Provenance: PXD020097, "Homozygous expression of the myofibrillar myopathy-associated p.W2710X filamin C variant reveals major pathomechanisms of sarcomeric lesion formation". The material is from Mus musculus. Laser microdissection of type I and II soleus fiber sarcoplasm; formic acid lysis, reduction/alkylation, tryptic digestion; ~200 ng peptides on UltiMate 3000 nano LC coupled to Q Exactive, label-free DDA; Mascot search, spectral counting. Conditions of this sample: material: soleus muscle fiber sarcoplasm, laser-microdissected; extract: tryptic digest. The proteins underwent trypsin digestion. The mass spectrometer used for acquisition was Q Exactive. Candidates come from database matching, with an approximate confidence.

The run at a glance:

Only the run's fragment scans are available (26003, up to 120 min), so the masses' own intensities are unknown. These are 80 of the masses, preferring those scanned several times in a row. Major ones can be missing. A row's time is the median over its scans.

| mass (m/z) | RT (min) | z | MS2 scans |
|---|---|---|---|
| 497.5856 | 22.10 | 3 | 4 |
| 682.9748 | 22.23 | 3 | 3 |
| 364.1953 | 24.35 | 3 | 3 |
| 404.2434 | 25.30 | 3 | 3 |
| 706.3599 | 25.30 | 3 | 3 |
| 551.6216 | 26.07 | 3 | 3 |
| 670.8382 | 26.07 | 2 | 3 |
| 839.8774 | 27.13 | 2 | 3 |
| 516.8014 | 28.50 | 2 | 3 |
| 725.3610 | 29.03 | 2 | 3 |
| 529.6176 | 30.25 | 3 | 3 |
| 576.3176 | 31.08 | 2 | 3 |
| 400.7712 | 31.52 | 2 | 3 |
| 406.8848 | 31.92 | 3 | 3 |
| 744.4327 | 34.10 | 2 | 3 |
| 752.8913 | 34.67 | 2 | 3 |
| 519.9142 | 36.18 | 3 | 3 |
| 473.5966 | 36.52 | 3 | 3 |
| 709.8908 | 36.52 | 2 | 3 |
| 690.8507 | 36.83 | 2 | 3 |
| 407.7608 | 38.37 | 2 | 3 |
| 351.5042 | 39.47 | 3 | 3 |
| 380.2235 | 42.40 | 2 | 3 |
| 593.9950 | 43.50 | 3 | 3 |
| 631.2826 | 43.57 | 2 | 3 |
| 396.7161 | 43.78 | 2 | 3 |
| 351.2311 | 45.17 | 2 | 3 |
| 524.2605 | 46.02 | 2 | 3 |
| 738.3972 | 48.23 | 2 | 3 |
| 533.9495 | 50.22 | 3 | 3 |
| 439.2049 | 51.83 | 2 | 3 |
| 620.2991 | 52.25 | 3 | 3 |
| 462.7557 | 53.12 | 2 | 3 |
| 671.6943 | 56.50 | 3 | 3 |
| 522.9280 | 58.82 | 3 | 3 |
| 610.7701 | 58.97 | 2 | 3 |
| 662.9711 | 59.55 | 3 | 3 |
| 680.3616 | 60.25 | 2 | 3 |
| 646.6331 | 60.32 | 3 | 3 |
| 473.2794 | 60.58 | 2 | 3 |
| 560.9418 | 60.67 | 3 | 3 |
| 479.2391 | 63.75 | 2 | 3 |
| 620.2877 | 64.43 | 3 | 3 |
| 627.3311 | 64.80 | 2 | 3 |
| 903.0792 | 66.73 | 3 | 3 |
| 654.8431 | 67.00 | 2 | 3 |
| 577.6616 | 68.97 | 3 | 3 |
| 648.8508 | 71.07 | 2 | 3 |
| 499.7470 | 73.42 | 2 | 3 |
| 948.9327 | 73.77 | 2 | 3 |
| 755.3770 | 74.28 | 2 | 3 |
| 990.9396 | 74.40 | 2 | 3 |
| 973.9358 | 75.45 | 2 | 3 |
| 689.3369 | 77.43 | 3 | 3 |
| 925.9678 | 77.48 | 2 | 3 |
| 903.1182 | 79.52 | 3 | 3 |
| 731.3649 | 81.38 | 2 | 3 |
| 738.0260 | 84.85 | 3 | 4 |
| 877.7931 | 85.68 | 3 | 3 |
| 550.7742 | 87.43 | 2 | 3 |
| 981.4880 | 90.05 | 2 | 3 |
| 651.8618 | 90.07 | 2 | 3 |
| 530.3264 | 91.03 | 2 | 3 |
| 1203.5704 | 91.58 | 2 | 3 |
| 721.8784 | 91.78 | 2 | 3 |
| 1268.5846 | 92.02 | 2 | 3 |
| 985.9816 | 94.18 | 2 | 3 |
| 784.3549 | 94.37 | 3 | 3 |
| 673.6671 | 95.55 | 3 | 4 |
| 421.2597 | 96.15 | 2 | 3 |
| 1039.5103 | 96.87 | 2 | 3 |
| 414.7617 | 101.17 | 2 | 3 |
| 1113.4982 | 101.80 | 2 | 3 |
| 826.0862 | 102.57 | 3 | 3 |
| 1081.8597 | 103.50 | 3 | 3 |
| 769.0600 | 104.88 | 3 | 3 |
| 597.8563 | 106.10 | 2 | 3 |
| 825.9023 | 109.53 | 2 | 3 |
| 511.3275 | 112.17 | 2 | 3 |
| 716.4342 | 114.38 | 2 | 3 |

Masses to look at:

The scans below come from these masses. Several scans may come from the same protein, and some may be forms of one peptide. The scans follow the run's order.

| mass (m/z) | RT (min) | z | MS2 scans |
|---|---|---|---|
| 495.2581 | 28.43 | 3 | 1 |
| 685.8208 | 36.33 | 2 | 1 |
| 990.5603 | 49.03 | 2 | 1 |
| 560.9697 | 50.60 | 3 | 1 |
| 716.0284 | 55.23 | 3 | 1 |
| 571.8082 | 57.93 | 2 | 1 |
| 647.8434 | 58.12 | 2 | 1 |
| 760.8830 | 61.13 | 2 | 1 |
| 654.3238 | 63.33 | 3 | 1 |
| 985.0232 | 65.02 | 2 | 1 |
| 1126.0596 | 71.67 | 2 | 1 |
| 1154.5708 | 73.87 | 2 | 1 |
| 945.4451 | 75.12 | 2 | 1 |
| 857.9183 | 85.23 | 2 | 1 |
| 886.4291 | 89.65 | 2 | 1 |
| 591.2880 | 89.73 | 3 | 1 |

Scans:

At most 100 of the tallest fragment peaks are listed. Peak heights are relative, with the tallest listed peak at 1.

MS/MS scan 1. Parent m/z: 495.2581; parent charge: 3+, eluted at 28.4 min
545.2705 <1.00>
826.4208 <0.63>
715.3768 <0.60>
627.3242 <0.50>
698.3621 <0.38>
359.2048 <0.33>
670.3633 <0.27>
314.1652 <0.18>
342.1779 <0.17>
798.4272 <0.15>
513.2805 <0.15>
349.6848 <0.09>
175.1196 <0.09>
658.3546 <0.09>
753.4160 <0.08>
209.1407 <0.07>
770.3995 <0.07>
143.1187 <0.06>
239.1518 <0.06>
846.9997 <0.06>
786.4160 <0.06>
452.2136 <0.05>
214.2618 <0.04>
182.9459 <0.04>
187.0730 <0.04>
Candidate: (cam)-VRAENAAGIGEPSR
Confidence: more likely than not
Also possible: VRAE(cam)NAAGIGEPSR (less likely)
The doubt is over which residue is modified.
Assigned peaks (top candidate): 545.2705 = y5, 826.4208 = b8, 715.3768 = y7, 627.3242 = b5, 698.3621 = b6, 359.2048 = y3, 670.3633 = a6, 314.1652 = b5++, 342.1779 = y3-NH3, 798.4272 = a8, 513.2805 = b4, 349.6848 = b6++, 175.1196 = y1, 658.3546 = y6, 786.4160 = y8, 187.0730 = internal-GE

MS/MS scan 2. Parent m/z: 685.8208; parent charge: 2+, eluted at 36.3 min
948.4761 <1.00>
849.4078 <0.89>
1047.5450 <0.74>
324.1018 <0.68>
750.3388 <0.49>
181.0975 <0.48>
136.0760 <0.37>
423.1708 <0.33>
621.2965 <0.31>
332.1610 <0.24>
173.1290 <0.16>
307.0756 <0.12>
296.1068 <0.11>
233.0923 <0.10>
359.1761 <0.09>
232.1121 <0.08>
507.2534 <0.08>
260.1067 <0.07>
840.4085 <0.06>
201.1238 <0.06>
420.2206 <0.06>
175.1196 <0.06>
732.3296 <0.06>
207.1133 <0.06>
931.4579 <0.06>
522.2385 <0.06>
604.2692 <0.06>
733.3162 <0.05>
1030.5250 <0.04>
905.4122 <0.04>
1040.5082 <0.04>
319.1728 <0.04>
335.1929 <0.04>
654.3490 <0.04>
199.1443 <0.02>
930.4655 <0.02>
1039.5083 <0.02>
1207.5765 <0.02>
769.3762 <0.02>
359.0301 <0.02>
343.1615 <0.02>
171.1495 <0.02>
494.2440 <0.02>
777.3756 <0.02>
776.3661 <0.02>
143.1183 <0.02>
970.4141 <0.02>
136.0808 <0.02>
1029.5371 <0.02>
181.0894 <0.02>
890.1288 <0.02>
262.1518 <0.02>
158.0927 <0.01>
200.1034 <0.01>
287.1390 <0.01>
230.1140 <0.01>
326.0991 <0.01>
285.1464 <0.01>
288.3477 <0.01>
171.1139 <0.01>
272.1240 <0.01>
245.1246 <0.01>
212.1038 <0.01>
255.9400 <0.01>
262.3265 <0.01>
Candidate: YC(cam)VVVENSTGSR
Confidence: almost certain
Assigned peaks: 948.4761 = y9, 849.4078 = y8, 1047.5450 = y10, 324.1018 = b2, 136.0760 = immonium Y, 423.1708 = b3, 296.1068 = a2, 359.1761 = internal-C(cam)VV, 232.1121 = internal-C(cam)V-CO, 507.2534 = y5, 260.1067 = internal-C(cam)V, 420.2206 = y4, 175.1196 = y1, 931.4579 = y9-NH3, 522.2385 = b4, 604.2692 = y6-NH3, 733.3162 = y7-NH3, 1030.5250 = y10-NH3, 319.1728 = y3, 199.1443 = internal-VV, 930.4655 = y9-H2O, 1207.5765 = y11, 343.1615 = internal-VEN, 171.1495 = internal-VV-CO, 494.2440 = a4, 1029.5371 = y10-H2O, 262.1518 = y2, 158.0927 = y1-NH3, 245.1246 = y2-NH3

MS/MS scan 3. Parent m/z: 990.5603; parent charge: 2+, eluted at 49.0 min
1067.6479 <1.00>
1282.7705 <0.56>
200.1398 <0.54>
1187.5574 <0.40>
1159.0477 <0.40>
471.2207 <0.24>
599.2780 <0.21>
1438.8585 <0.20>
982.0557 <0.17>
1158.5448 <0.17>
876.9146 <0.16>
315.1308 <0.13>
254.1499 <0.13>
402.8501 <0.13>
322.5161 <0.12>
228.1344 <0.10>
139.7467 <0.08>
Candidate: (cam)-AVNEAGVSKPSATVGPVIVK
Confidence: less likely
Assigned peaks: 1067.6479 = y11, 1282.7705 = y13, 200.1398 = a2, 471.2207 = b4, 599.2780 = b6, 1438.8585 = y15, 982.0557 = precursor-NH3++, 315.1308 = internal-NEA, 254.1499 = internal-VGP, 228.1344 = b2

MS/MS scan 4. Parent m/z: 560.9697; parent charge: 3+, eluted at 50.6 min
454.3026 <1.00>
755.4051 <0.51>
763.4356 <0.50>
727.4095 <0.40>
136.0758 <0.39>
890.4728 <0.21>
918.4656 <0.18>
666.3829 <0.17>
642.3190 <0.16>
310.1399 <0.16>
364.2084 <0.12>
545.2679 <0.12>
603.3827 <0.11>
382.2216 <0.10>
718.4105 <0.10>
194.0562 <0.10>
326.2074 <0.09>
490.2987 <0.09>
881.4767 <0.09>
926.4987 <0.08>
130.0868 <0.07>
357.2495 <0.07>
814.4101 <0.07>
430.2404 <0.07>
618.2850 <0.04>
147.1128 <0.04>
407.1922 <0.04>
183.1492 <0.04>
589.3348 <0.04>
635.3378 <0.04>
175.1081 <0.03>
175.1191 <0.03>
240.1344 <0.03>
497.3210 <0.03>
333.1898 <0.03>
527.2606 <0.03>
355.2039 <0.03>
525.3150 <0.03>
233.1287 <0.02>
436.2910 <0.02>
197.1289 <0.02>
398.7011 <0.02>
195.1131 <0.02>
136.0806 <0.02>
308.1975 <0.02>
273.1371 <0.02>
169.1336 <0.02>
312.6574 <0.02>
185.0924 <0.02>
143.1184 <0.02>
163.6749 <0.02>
Candidate: TTARDPIYPPDPPIK
Confidence: almost certain
Assigned peaks: 454.3026 = y4, 755.4051 = b7, 763.4356 = y7, 727.4095 = a7, 136.0758 = immonium Y, 890.4728 = a8, 918.4656 = b8, 666.3829 = y6, 642.3190 = b6, 310.1399 = internal-PPD, 545.2679 = b5, 382.2216 = y7++, 926.4987 = y8, 130.0868 = y1-NH3, 357.2495 = y3, 430.2404 = b4, 147.1128 = y1, 407.1922 = internal-PPDP, 175.1081 = a2, 527.2606 = b5-H2O, 436.2910 = y4-H2O, 195.1131 = internal-PP, 308.1975 = internal-PPI, 273.1371 = b5++, 312.6574 = b6-H2O++, 185.0924 = b2-H2O

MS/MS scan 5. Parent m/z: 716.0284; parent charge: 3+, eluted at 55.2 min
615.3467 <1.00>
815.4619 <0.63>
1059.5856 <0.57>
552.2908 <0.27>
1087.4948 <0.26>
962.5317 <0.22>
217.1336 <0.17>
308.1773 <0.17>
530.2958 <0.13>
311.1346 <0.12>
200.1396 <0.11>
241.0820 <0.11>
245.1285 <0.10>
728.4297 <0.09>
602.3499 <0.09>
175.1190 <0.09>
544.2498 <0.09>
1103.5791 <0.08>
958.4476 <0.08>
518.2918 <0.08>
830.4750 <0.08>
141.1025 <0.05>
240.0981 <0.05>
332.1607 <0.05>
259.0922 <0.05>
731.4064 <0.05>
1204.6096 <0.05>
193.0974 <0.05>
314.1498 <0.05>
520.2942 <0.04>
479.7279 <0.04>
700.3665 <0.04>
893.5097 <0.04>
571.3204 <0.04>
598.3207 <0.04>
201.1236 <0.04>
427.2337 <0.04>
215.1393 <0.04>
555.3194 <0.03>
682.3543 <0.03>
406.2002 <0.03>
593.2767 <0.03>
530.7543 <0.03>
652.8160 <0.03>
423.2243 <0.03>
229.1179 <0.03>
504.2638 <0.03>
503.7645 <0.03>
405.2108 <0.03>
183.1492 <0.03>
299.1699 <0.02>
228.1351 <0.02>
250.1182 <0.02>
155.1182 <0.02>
Candidate: (cam)-KKGEAEEEEPFSLPLTER
Confidence: more likely than not
Assigned peaks: 615.3467 = y5, 815.4619 = y7, 1059.5856 = y9, 1087.4948 = b9, 962.5317 = y8, 217.1336 = internal-PF-CO, 308.1773 = y5++, 530.2958 = y9++, 241.0820 = internal-EE-H2O, 245.1285 = internal-PF, 728.4297 = y6, 175.1190 = y1, 544.2498 = b9++, 958.4476 = b8, 518.2918 = y4, 332.1607 = internal-PFS, 259.0922 = internal-EE, 314.1498 = internal-PFS-H2O, 479.7279 = b8++, 700.3665 = b6, 571.3204 = b5, 598.3207 = y5-NH3, 201.1236 = internal-SL, 215.1393 = internal-LT, 682.3543 = b6-H2O, 406.2002 = b7-H2O++, 405.2108 = y3, 299.1699 = y5-H2O++

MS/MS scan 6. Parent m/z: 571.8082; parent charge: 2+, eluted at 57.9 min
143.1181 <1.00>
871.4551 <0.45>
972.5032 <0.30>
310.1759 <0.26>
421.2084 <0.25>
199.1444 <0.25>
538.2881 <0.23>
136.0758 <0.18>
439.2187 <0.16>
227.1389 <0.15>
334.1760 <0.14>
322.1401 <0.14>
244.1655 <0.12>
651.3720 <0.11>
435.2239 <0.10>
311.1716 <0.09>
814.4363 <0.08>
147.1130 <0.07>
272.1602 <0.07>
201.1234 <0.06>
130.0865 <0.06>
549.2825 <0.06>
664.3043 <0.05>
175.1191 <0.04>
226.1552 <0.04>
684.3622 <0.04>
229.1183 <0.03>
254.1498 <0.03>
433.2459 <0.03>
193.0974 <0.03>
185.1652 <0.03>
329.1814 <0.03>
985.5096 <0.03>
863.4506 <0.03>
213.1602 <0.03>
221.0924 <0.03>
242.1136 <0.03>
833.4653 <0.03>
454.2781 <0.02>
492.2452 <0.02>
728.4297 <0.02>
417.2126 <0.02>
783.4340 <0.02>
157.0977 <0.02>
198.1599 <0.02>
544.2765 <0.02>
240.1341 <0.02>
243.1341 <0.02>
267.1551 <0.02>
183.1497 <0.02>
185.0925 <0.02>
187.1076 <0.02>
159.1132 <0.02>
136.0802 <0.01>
Candidate: (cam)-ITGYIVEYK
Confidence: highly likely
Assigned peaks: 143.1181 = a1, 871.4551 = y7, 972.5032 = y8, 310.1759 = y2, 421.2084 = y3-H2O, 538.2881 = y4, 136.0758 = immonium Y, 439.2187 = y3, 334.1760 = internal-GYI, 322.1401 = internal-TGY, 244.1655 = a2, 651.3720 = y5, 435.2239 = internal-TGYI, 311.1716 = b3-H2O, 814.4363 = y6, 147.1130 = y1, 272.1602 = b2, 201.1234 = internal-VE-CO, 130.0865 = y1-NH3, 229.1183 = internal-VE, 254.1498 = b2-H2O, 433.2459 = internal-GYIV, 193.0974 = internal-GY-CO, 185.1652 = internal-IV-CO, 329.1814 = b3, 213.1602 = internal-IV, 221.0924 = internal-GY, 492.2452 = b4

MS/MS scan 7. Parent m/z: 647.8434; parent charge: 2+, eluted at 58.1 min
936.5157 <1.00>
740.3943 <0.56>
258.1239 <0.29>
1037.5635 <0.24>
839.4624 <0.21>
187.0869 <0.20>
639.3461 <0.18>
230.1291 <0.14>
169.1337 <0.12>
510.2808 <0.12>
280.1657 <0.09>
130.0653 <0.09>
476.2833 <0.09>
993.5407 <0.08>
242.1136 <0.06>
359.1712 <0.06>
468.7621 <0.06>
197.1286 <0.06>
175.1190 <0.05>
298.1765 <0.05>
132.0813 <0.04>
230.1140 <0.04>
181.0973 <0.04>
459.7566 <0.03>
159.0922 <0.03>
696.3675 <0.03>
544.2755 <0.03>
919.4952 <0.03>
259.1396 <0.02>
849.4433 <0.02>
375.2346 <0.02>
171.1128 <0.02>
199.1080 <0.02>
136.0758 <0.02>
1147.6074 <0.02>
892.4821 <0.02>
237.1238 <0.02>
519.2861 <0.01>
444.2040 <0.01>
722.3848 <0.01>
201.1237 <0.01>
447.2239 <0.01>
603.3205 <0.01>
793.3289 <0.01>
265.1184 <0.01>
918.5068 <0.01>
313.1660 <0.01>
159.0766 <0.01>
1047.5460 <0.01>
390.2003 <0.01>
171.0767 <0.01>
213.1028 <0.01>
Candidate: AWTPVTYTVTR
Confidence: almost certain
Assigned peaks: 936.5157 = y8, 740.3943 = y6, 258.1239 = b2, 1037.5635 = y9, 839.4624 = y7, 639.3461 = y5, 230.1291 = a2, 169.1337 = internal-PV-CO, 510.2808 = y9-H2O++, 280.1657 = internal-TPV-H2O, 476.2833 = y4, 359.1712 = b3, 468.7621 = y8++, 197.1286 = internal-PV, 175.1190 = y1, 298.1765 = internal-TPV, 181.0973 = internal-TP-H2O, 459.7566 = y8-H2O++, 159.0922 = immonium W, 919.4952 = y8-NH3, 259.1396 = y2-NH3, 375.2346 = y3, 171.1128 = internal-TP-CO, 199.1080 = internal-TP, 136.0758 = immonium Y, 237.1238 = internal-TY-CO, 519.2861 = y9++, 722.3848 = y6-H2O, 201.1237 = internal-VT, 603.3205 = y10-H2O++, 265.1184 = internal-TY, 918.5068 = y8-H2O

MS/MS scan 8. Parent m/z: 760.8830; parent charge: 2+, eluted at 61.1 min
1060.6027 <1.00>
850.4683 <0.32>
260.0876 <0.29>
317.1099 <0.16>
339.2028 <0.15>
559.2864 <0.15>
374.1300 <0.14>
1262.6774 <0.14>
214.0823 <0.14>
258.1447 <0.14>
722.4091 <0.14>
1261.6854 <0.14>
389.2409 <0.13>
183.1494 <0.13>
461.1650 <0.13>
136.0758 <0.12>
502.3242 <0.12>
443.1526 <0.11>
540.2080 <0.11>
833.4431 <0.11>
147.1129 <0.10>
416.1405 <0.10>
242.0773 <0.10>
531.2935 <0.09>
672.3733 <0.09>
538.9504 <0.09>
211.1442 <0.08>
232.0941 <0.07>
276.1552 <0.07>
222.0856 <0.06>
Candidate: (cam)-SDGGSPIQGYIIEK
Confidence: more likely than not
Assigned peaks: 1060.6027 = y9, 850.4683 = y7, 260.0876 = b2, 317.1099 = b3, 339.2028 = internal-PIQ, 559.2864 = internal-PIQGY, 374.1300 = b4, 258.1447 = y2-H2O, 722.4091 = y6, 1261.6854 = y12, 389.2409 = y3, 183.1494 = internal-PI-CO, 461.1650 = b5, 136.0758 = immonium Y, 502.3242 = y4, 443.1526 = b5-H2O, 540.2080 = b6-H2O, 833.4431 = y7-NH3, 147.1129 = y1, 242.0773 = b2-H2O, 672.3733 = internal-PIQGYI, 211.1442 = internal-PI, 232.0941 = a2, 276.1552 = y2

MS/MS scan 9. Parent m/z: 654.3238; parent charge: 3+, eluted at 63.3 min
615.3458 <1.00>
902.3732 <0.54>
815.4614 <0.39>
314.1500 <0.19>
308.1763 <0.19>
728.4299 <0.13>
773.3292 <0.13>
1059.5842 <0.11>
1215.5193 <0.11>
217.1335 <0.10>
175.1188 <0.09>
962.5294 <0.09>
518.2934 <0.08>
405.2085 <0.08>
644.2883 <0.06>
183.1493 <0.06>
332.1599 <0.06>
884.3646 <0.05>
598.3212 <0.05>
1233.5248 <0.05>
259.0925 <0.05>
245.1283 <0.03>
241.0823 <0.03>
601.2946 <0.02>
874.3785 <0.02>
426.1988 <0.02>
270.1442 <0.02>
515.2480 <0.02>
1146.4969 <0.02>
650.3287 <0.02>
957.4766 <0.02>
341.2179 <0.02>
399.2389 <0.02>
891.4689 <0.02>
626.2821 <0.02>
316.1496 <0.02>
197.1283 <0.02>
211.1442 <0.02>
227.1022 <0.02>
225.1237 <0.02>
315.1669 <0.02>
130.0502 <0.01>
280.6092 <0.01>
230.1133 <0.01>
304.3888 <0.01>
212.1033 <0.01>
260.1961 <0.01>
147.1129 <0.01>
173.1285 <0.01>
Candidate: KGEAEEEEPFSLPLTER
Confidence: almost certain
Assigned peaks: 615.3458 = y5, 902.3732 = b8, 815.4614 = y7, 314.1500 = internal-PFS-H2O, 308.1763 = y5++, 728.4299 = y6, 773.3292 = b7, 1059.5842 = y9, 1215.5193 = b11-H2O, 217.1335 = internal-PF-CO, 175.1188 = y1, 962.5294 = y8, 518.2934 = y4, 405.2085 = y3, 644.2883 = b6, 183.1493 = internal-LP-CO, 332.1599 = internal-PFS, 884.3646 = b8-H2O, 598.3212 = y5-NH3, 1233.5248 = b11, 259.0925 = internal-EE, 245.1283 = internal-PF, 241.0823 = internal-EE-H2O, 874.3785 = a8, 515.2480 = b5, 1146.4969 = b10, 650.3287 = y11-H2O++, 626.2821 = b6-H2O, 211.1442 = internal-LP, 227.1022 = internal-EP, 315.1669 = b3

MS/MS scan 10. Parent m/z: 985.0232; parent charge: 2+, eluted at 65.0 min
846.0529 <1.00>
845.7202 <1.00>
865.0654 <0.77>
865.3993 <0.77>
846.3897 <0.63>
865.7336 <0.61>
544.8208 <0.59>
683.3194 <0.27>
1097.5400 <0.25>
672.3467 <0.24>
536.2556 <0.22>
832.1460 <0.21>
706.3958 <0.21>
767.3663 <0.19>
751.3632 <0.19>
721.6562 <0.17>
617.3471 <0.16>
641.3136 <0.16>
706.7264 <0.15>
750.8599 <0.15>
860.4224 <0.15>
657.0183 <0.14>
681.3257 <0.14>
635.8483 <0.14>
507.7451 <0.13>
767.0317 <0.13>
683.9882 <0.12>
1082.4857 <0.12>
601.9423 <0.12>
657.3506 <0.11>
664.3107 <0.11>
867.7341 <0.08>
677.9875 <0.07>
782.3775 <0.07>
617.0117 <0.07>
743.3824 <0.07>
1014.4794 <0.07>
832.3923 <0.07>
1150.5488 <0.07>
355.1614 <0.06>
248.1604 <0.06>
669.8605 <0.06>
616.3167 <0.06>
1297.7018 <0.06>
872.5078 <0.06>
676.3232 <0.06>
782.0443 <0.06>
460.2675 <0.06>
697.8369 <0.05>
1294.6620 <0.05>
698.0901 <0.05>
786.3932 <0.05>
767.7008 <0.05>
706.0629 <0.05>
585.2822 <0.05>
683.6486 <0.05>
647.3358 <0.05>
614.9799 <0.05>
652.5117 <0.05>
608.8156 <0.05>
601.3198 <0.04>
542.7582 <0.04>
Candidate: (cam)-FRVPDAPEQPVVTEVTK
Confidence: less likely
Assigned peaks: 1097.5400 = b9, 672.3467 = b5, 743.3824 = b6, 248.1604 = y2, 1297.7018 = y12, 872.5078 = y8, 460.2675 = b3, 647.3358 = b11++

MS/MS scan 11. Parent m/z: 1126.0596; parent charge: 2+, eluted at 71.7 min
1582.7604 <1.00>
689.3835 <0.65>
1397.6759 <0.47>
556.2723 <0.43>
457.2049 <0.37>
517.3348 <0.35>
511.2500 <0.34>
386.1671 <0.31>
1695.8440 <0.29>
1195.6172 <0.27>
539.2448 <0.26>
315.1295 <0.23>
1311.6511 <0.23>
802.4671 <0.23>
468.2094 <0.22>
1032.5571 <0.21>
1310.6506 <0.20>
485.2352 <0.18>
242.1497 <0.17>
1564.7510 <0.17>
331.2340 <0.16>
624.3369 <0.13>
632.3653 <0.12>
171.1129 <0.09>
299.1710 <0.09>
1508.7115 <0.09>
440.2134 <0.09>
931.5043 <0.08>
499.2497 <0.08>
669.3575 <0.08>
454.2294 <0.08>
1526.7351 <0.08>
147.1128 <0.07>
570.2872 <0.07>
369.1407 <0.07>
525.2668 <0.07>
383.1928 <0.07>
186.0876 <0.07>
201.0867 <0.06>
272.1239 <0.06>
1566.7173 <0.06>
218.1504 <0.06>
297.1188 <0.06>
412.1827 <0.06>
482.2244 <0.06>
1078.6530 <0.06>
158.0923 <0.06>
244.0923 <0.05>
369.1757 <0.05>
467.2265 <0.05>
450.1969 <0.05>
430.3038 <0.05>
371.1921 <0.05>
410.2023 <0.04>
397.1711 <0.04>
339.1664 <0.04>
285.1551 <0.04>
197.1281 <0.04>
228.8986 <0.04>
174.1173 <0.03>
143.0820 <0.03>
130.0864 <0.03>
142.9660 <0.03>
Candidate: VAAENAIGQSDYTEIGDSVLAK
Confidence: almost certain
Assigned peaks: 1582.7604 = y15, 689.3835 = y7, 1397.6759 = y13, 556.2723 = b6, 517.3348 = y5, 386.1671 = internal-AAEN, 1695.8440 = y16, 1195.6172 = y11, 539.2448 = b6-NH3, 315.1295 = internal-AEN, 1311.6511 = y12 isotope, 802.4671 = y8, 468.2094 = b5-NH3, 1032.5571 = y10, 1310.6506 = y12, 485.2352 = b5, 242.1497 = b3, 1564.7510 = y15-H2O, 331.2340 = y3, 632.3653 = y6, 171.1129 = b2, 299.1710 = internal-NAI, 1508.7115 = y14-NH3, 931.5043 = y9, 669.3575 = b7, 147.1128 = y1, 186.0876 = internal-NA, 201.0867 = internal-AE, 272.1239 = internal-AAE, 218.1504 = y2, 297.1188 = internal-AEN-H2O, 158.0923 = internal-NA-CO, 244.0923 = internal-EN, 467.2265 = b5-H2O, 430.3038 = y4, 371.1921 = b4, 143.0820 = internal-AA, 130.0864 = y1-NH3

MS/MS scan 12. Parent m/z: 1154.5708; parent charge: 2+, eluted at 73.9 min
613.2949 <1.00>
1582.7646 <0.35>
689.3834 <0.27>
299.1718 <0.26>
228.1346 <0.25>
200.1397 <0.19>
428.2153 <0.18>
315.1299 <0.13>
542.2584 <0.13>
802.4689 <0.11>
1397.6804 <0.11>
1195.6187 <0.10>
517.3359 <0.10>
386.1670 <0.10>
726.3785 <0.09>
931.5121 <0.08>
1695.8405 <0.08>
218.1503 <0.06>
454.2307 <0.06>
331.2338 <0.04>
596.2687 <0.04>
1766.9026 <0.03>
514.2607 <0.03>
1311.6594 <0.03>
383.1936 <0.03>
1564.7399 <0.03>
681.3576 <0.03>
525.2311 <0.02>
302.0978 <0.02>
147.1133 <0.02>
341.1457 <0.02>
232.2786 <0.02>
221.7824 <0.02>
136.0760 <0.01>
Against scan 11, this peptide measures about 57.02 Da heavier. The peaks in common include that scan's y5, y7, y8, y9, y11, y13, y15 and y16. Moved by the same mass: scan 11's b2 to 228.1346, b3 to 299.1718, b4 to 428.2153, b5 to 542.2584, b6 to 613.2949.
Candidate: (cam)-VAAENAIGQSDYTEIGDSVLAK
Confidence: more likely than not
Assigned peaks: 613.2949 = b6, 1582.7646 = y15, 689.3834 = y7, 299.1718 = b3, 228.1346 = b2, 200.1397 = a2, 428.2153 = b4, 315.1299 = internal-AEN, 542.2584 = b5, 802.4689 = y8, 1397.6804 = y13, 1195.6187 = y11, 517.3359 = y5, 386.1670 = internal-AAEN, 726.3785 = b7, 931.5121 = y9, 1695.8405 = y16, 218.1503 = y2, 331.2338 = y3, 596.2687 = b6-NH3, 514.2607 = a5, 1564.7399 = y15-H2O, 525.2311 = b5-NH3, 147.1133 = y1, 136.0760 = immonium Y

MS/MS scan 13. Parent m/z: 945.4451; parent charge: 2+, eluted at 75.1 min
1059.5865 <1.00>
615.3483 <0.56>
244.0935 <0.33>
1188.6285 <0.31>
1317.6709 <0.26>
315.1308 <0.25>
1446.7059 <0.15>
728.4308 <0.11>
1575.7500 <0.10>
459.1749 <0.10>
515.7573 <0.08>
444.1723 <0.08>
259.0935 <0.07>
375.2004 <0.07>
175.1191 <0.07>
Compared with scan 9, the neutral mass is about 71.07 Da lighter. Shared peaks include scan 9's y1, y5, y6 and y9. Shifted by that mass: scan 9's b3 to 244.0935 (b2 here), b5 to 444.1723 (b4 here).
Candidate: (cam)-GEAEEEEPFSLPLTER
Confidence: more likely than not
Assigned peaks: 1059.5865 = y9, 615.3483 = y5, 244.0935 = b2, 1188.6285 = y10, 1317.6709 = y11, 315.1308 = b3, 1446.7059 = y12, 728.4308 = y6, 1575.7500 = y13, 459.1749 = internal-EAEE, 444.1723 = b4, 259.0935 = internal-EE, 175.1191 = y1

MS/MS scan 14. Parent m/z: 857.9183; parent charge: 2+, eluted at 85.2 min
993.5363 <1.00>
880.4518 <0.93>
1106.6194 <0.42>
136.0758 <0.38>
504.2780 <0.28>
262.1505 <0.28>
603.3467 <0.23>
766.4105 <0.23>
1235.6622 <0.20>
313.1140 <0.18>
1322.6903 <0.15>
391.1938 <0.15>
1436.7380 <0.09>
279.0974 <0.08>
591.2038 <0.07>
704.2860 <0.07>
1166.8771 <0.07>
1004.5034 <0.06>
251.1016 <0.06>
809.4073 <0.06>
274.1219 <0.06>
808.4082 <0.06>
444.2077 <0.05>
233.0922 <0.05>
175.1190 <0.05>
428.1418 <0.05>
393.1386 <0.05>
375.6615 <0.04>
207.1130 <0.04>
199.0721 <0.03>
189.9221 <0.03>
Candidate: YDGGSEIINYVLESR
Confidence: almost certain
Assigned peaks: 993.5363 = y8, 880.4518 = y7, 1106.6194 = y9, 136.0758 = immonium Y, 504.2780 = y4, 262.1505 = y2, 603.3467 = y5, 766.4105 = y6, 1235.6622 = y10, 1322.6903 = y11, 391.1938 = y3, 1436.7380 = y13, 279.0974 = b2, 591.2038 = b6-H2O, 704.2860 = b7-H2O, 251.1016 = a2, 175.1190 = y1, 393.1386 = b4

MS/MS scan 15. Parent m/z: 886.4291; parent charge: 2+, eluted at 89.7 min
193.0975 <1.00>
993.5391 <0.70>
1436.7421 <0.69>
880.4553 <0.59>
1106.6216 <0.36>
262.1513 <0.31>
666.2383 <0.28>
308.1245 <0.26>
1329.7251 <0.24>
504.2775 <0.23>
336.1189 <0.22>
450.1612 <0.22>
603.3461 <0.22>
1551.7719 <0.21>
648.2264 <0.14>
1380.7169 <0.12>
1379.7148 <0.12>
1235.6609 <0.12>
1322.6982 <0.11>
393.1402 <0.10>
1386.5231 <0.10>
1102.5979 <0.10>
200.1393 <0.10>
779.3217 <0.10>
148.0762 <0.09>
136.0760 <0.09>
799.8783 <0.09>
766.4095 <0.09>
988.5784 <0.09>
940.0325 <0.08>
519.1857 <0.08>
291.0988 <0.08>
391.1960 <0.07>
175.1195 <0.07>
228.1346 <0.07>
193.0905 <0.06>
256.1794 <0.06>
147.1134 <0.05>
Against scan 14, the neutral mass is about 57.02 Da heavier. The peaks in common include scan 14's y5, y6, y7, y8, y9, y10, y11 and y13. Moved by the same mass: scan 14's b2 to 336.1189, b4 to 450.1612.
Candidate: (cam)-YDGGSEIINYVLESR
Confidence: highly likely
Assigned peaks: 193.0975 = a1, 993.5391 = y8, 1436.7421 = y13, 880.4553 = y7, 1106.6216 = y9, 262.1513 = y2, 666.2383 = b6, 308.1245 = a2, 504.2775 = y4, 336.1189 = b2, 450.1612 = b4, 603.3461 = y5, 1551.7719 = y14, 648.2264 = b6-H2O, 1380.7169 = y12 isotope, 1379.7148 = y12, 1235.6609 = y10, 1322.6982 = y11, 393.1402 = b3, 200.1393 = internal-IN-CO, 779.3217 = b7, 136.0760 = immonium Y, 766.4095 = y6, 519.1857 = b5-H2O, 391.1960 = y3, 175.1195 = y1, 228.1346 = internal-IN

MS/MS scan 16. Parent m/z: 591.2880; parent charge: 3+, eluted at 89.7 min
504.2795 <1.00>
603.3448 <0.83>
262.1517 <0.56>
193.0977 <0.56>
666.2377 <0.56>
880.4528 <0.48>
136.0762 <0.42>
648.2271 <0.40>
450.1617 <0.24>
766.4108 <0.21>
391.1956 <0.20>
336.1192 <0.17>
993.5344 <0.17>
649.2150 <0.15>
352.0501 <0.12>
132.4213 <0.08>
Same neutral mass as scan 15, at another charge and at about the same time. The peaks in common include that scan's b6, y2, y3, y4, y5, y6, y7 and y8.
Candidate: (cam)-YDGGSEIINYVLESR
Confidence: more likely than not
Assigned peaks: 504.2795 = y4, 603.3448 = y5, 262.1517 = y2, 193.0977 = a1, 666.2377 = b6, 880.4528 = y7, 136.0762 = immonium Y, 648.2271 = b6-H2O, 450.1617 = b4, 766.4108 = y6, 391.1956 = y3, 336.1192 = b2, 993.5344 = y8

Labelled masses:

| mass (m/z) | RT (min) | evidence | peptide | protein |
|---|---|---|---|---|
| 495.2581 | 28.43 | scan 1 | (cam)-VRAENAAGIGEPSR (uncertain) | Ttn, if the peptide is right |
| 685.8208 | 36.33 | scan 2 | YC(cam)VVVENSTGSR | Ttn |
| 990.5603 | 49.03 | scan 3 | (cam)-AVNEAGVSKPSATVGPVIVK (only a guess) | Ttn, if the peptide is right |
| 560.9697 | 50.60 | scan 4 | TTARDPIYPPDPPIK | Ttn |
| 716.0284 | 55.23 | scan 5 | (cam)-KKGEAEEEEPFSLPLTER (uncertain) | Ttn, if the peptide is right |
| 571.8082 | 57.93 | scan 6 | (cam)-ITGYIVEYK | Ttn |
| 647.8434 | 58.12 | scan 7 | AWTPVTYTVTR | Ttn |
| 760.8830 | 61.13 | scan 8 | (cam)-SDGGSPIQGYIIEK (uncertain) | Ttn, if the peptide is right |
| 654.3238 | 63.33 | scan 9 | KGEAEEEEPFSLPLTER | Ttn |
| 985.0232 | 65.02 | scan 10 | (cam)-FRVPDAPEQPVVTEVTK (only a guess) | Ttn, if the peptide is right |
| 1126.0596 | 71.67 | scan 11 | VAAENAIGQSDYTEIGDSVLAK | Ttn |
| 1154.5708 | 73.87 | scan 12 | (cam)-VAAENAIGQSDYTEIGDSVLAK (uncertain) | Ttn, if the peptide is right |
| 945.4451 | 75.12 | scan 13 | (cam)-GEAEEEEPFSLPLTER (uncertain) | Ttn, if the peptide is right |
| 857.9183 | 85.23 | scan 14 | YDGGSEIINYVLESR | Ttn |
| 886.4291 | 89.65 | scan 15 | (cam)-YDGGSEIINYVLESR | Ttn |
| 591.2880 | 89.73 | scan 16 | (cam)-YDGGSEIINYVLESR (uncertain) | Ttn, if the peptide is right |

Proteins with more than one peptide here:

- Scans 2, 4, 6, 7, 9, 11, 14 and 15: 7 peptides of Titin (Ttn, A2ASS6). These scans cover residues 15946-15967, 16526-16542, 17792-17806, 18241-18249, 18451-18461, 18531-18545 and 18678-18689 of its 35213 residues. Scans 1, 3, 5, 8, 10, 12, 13 and 16 may belong here too.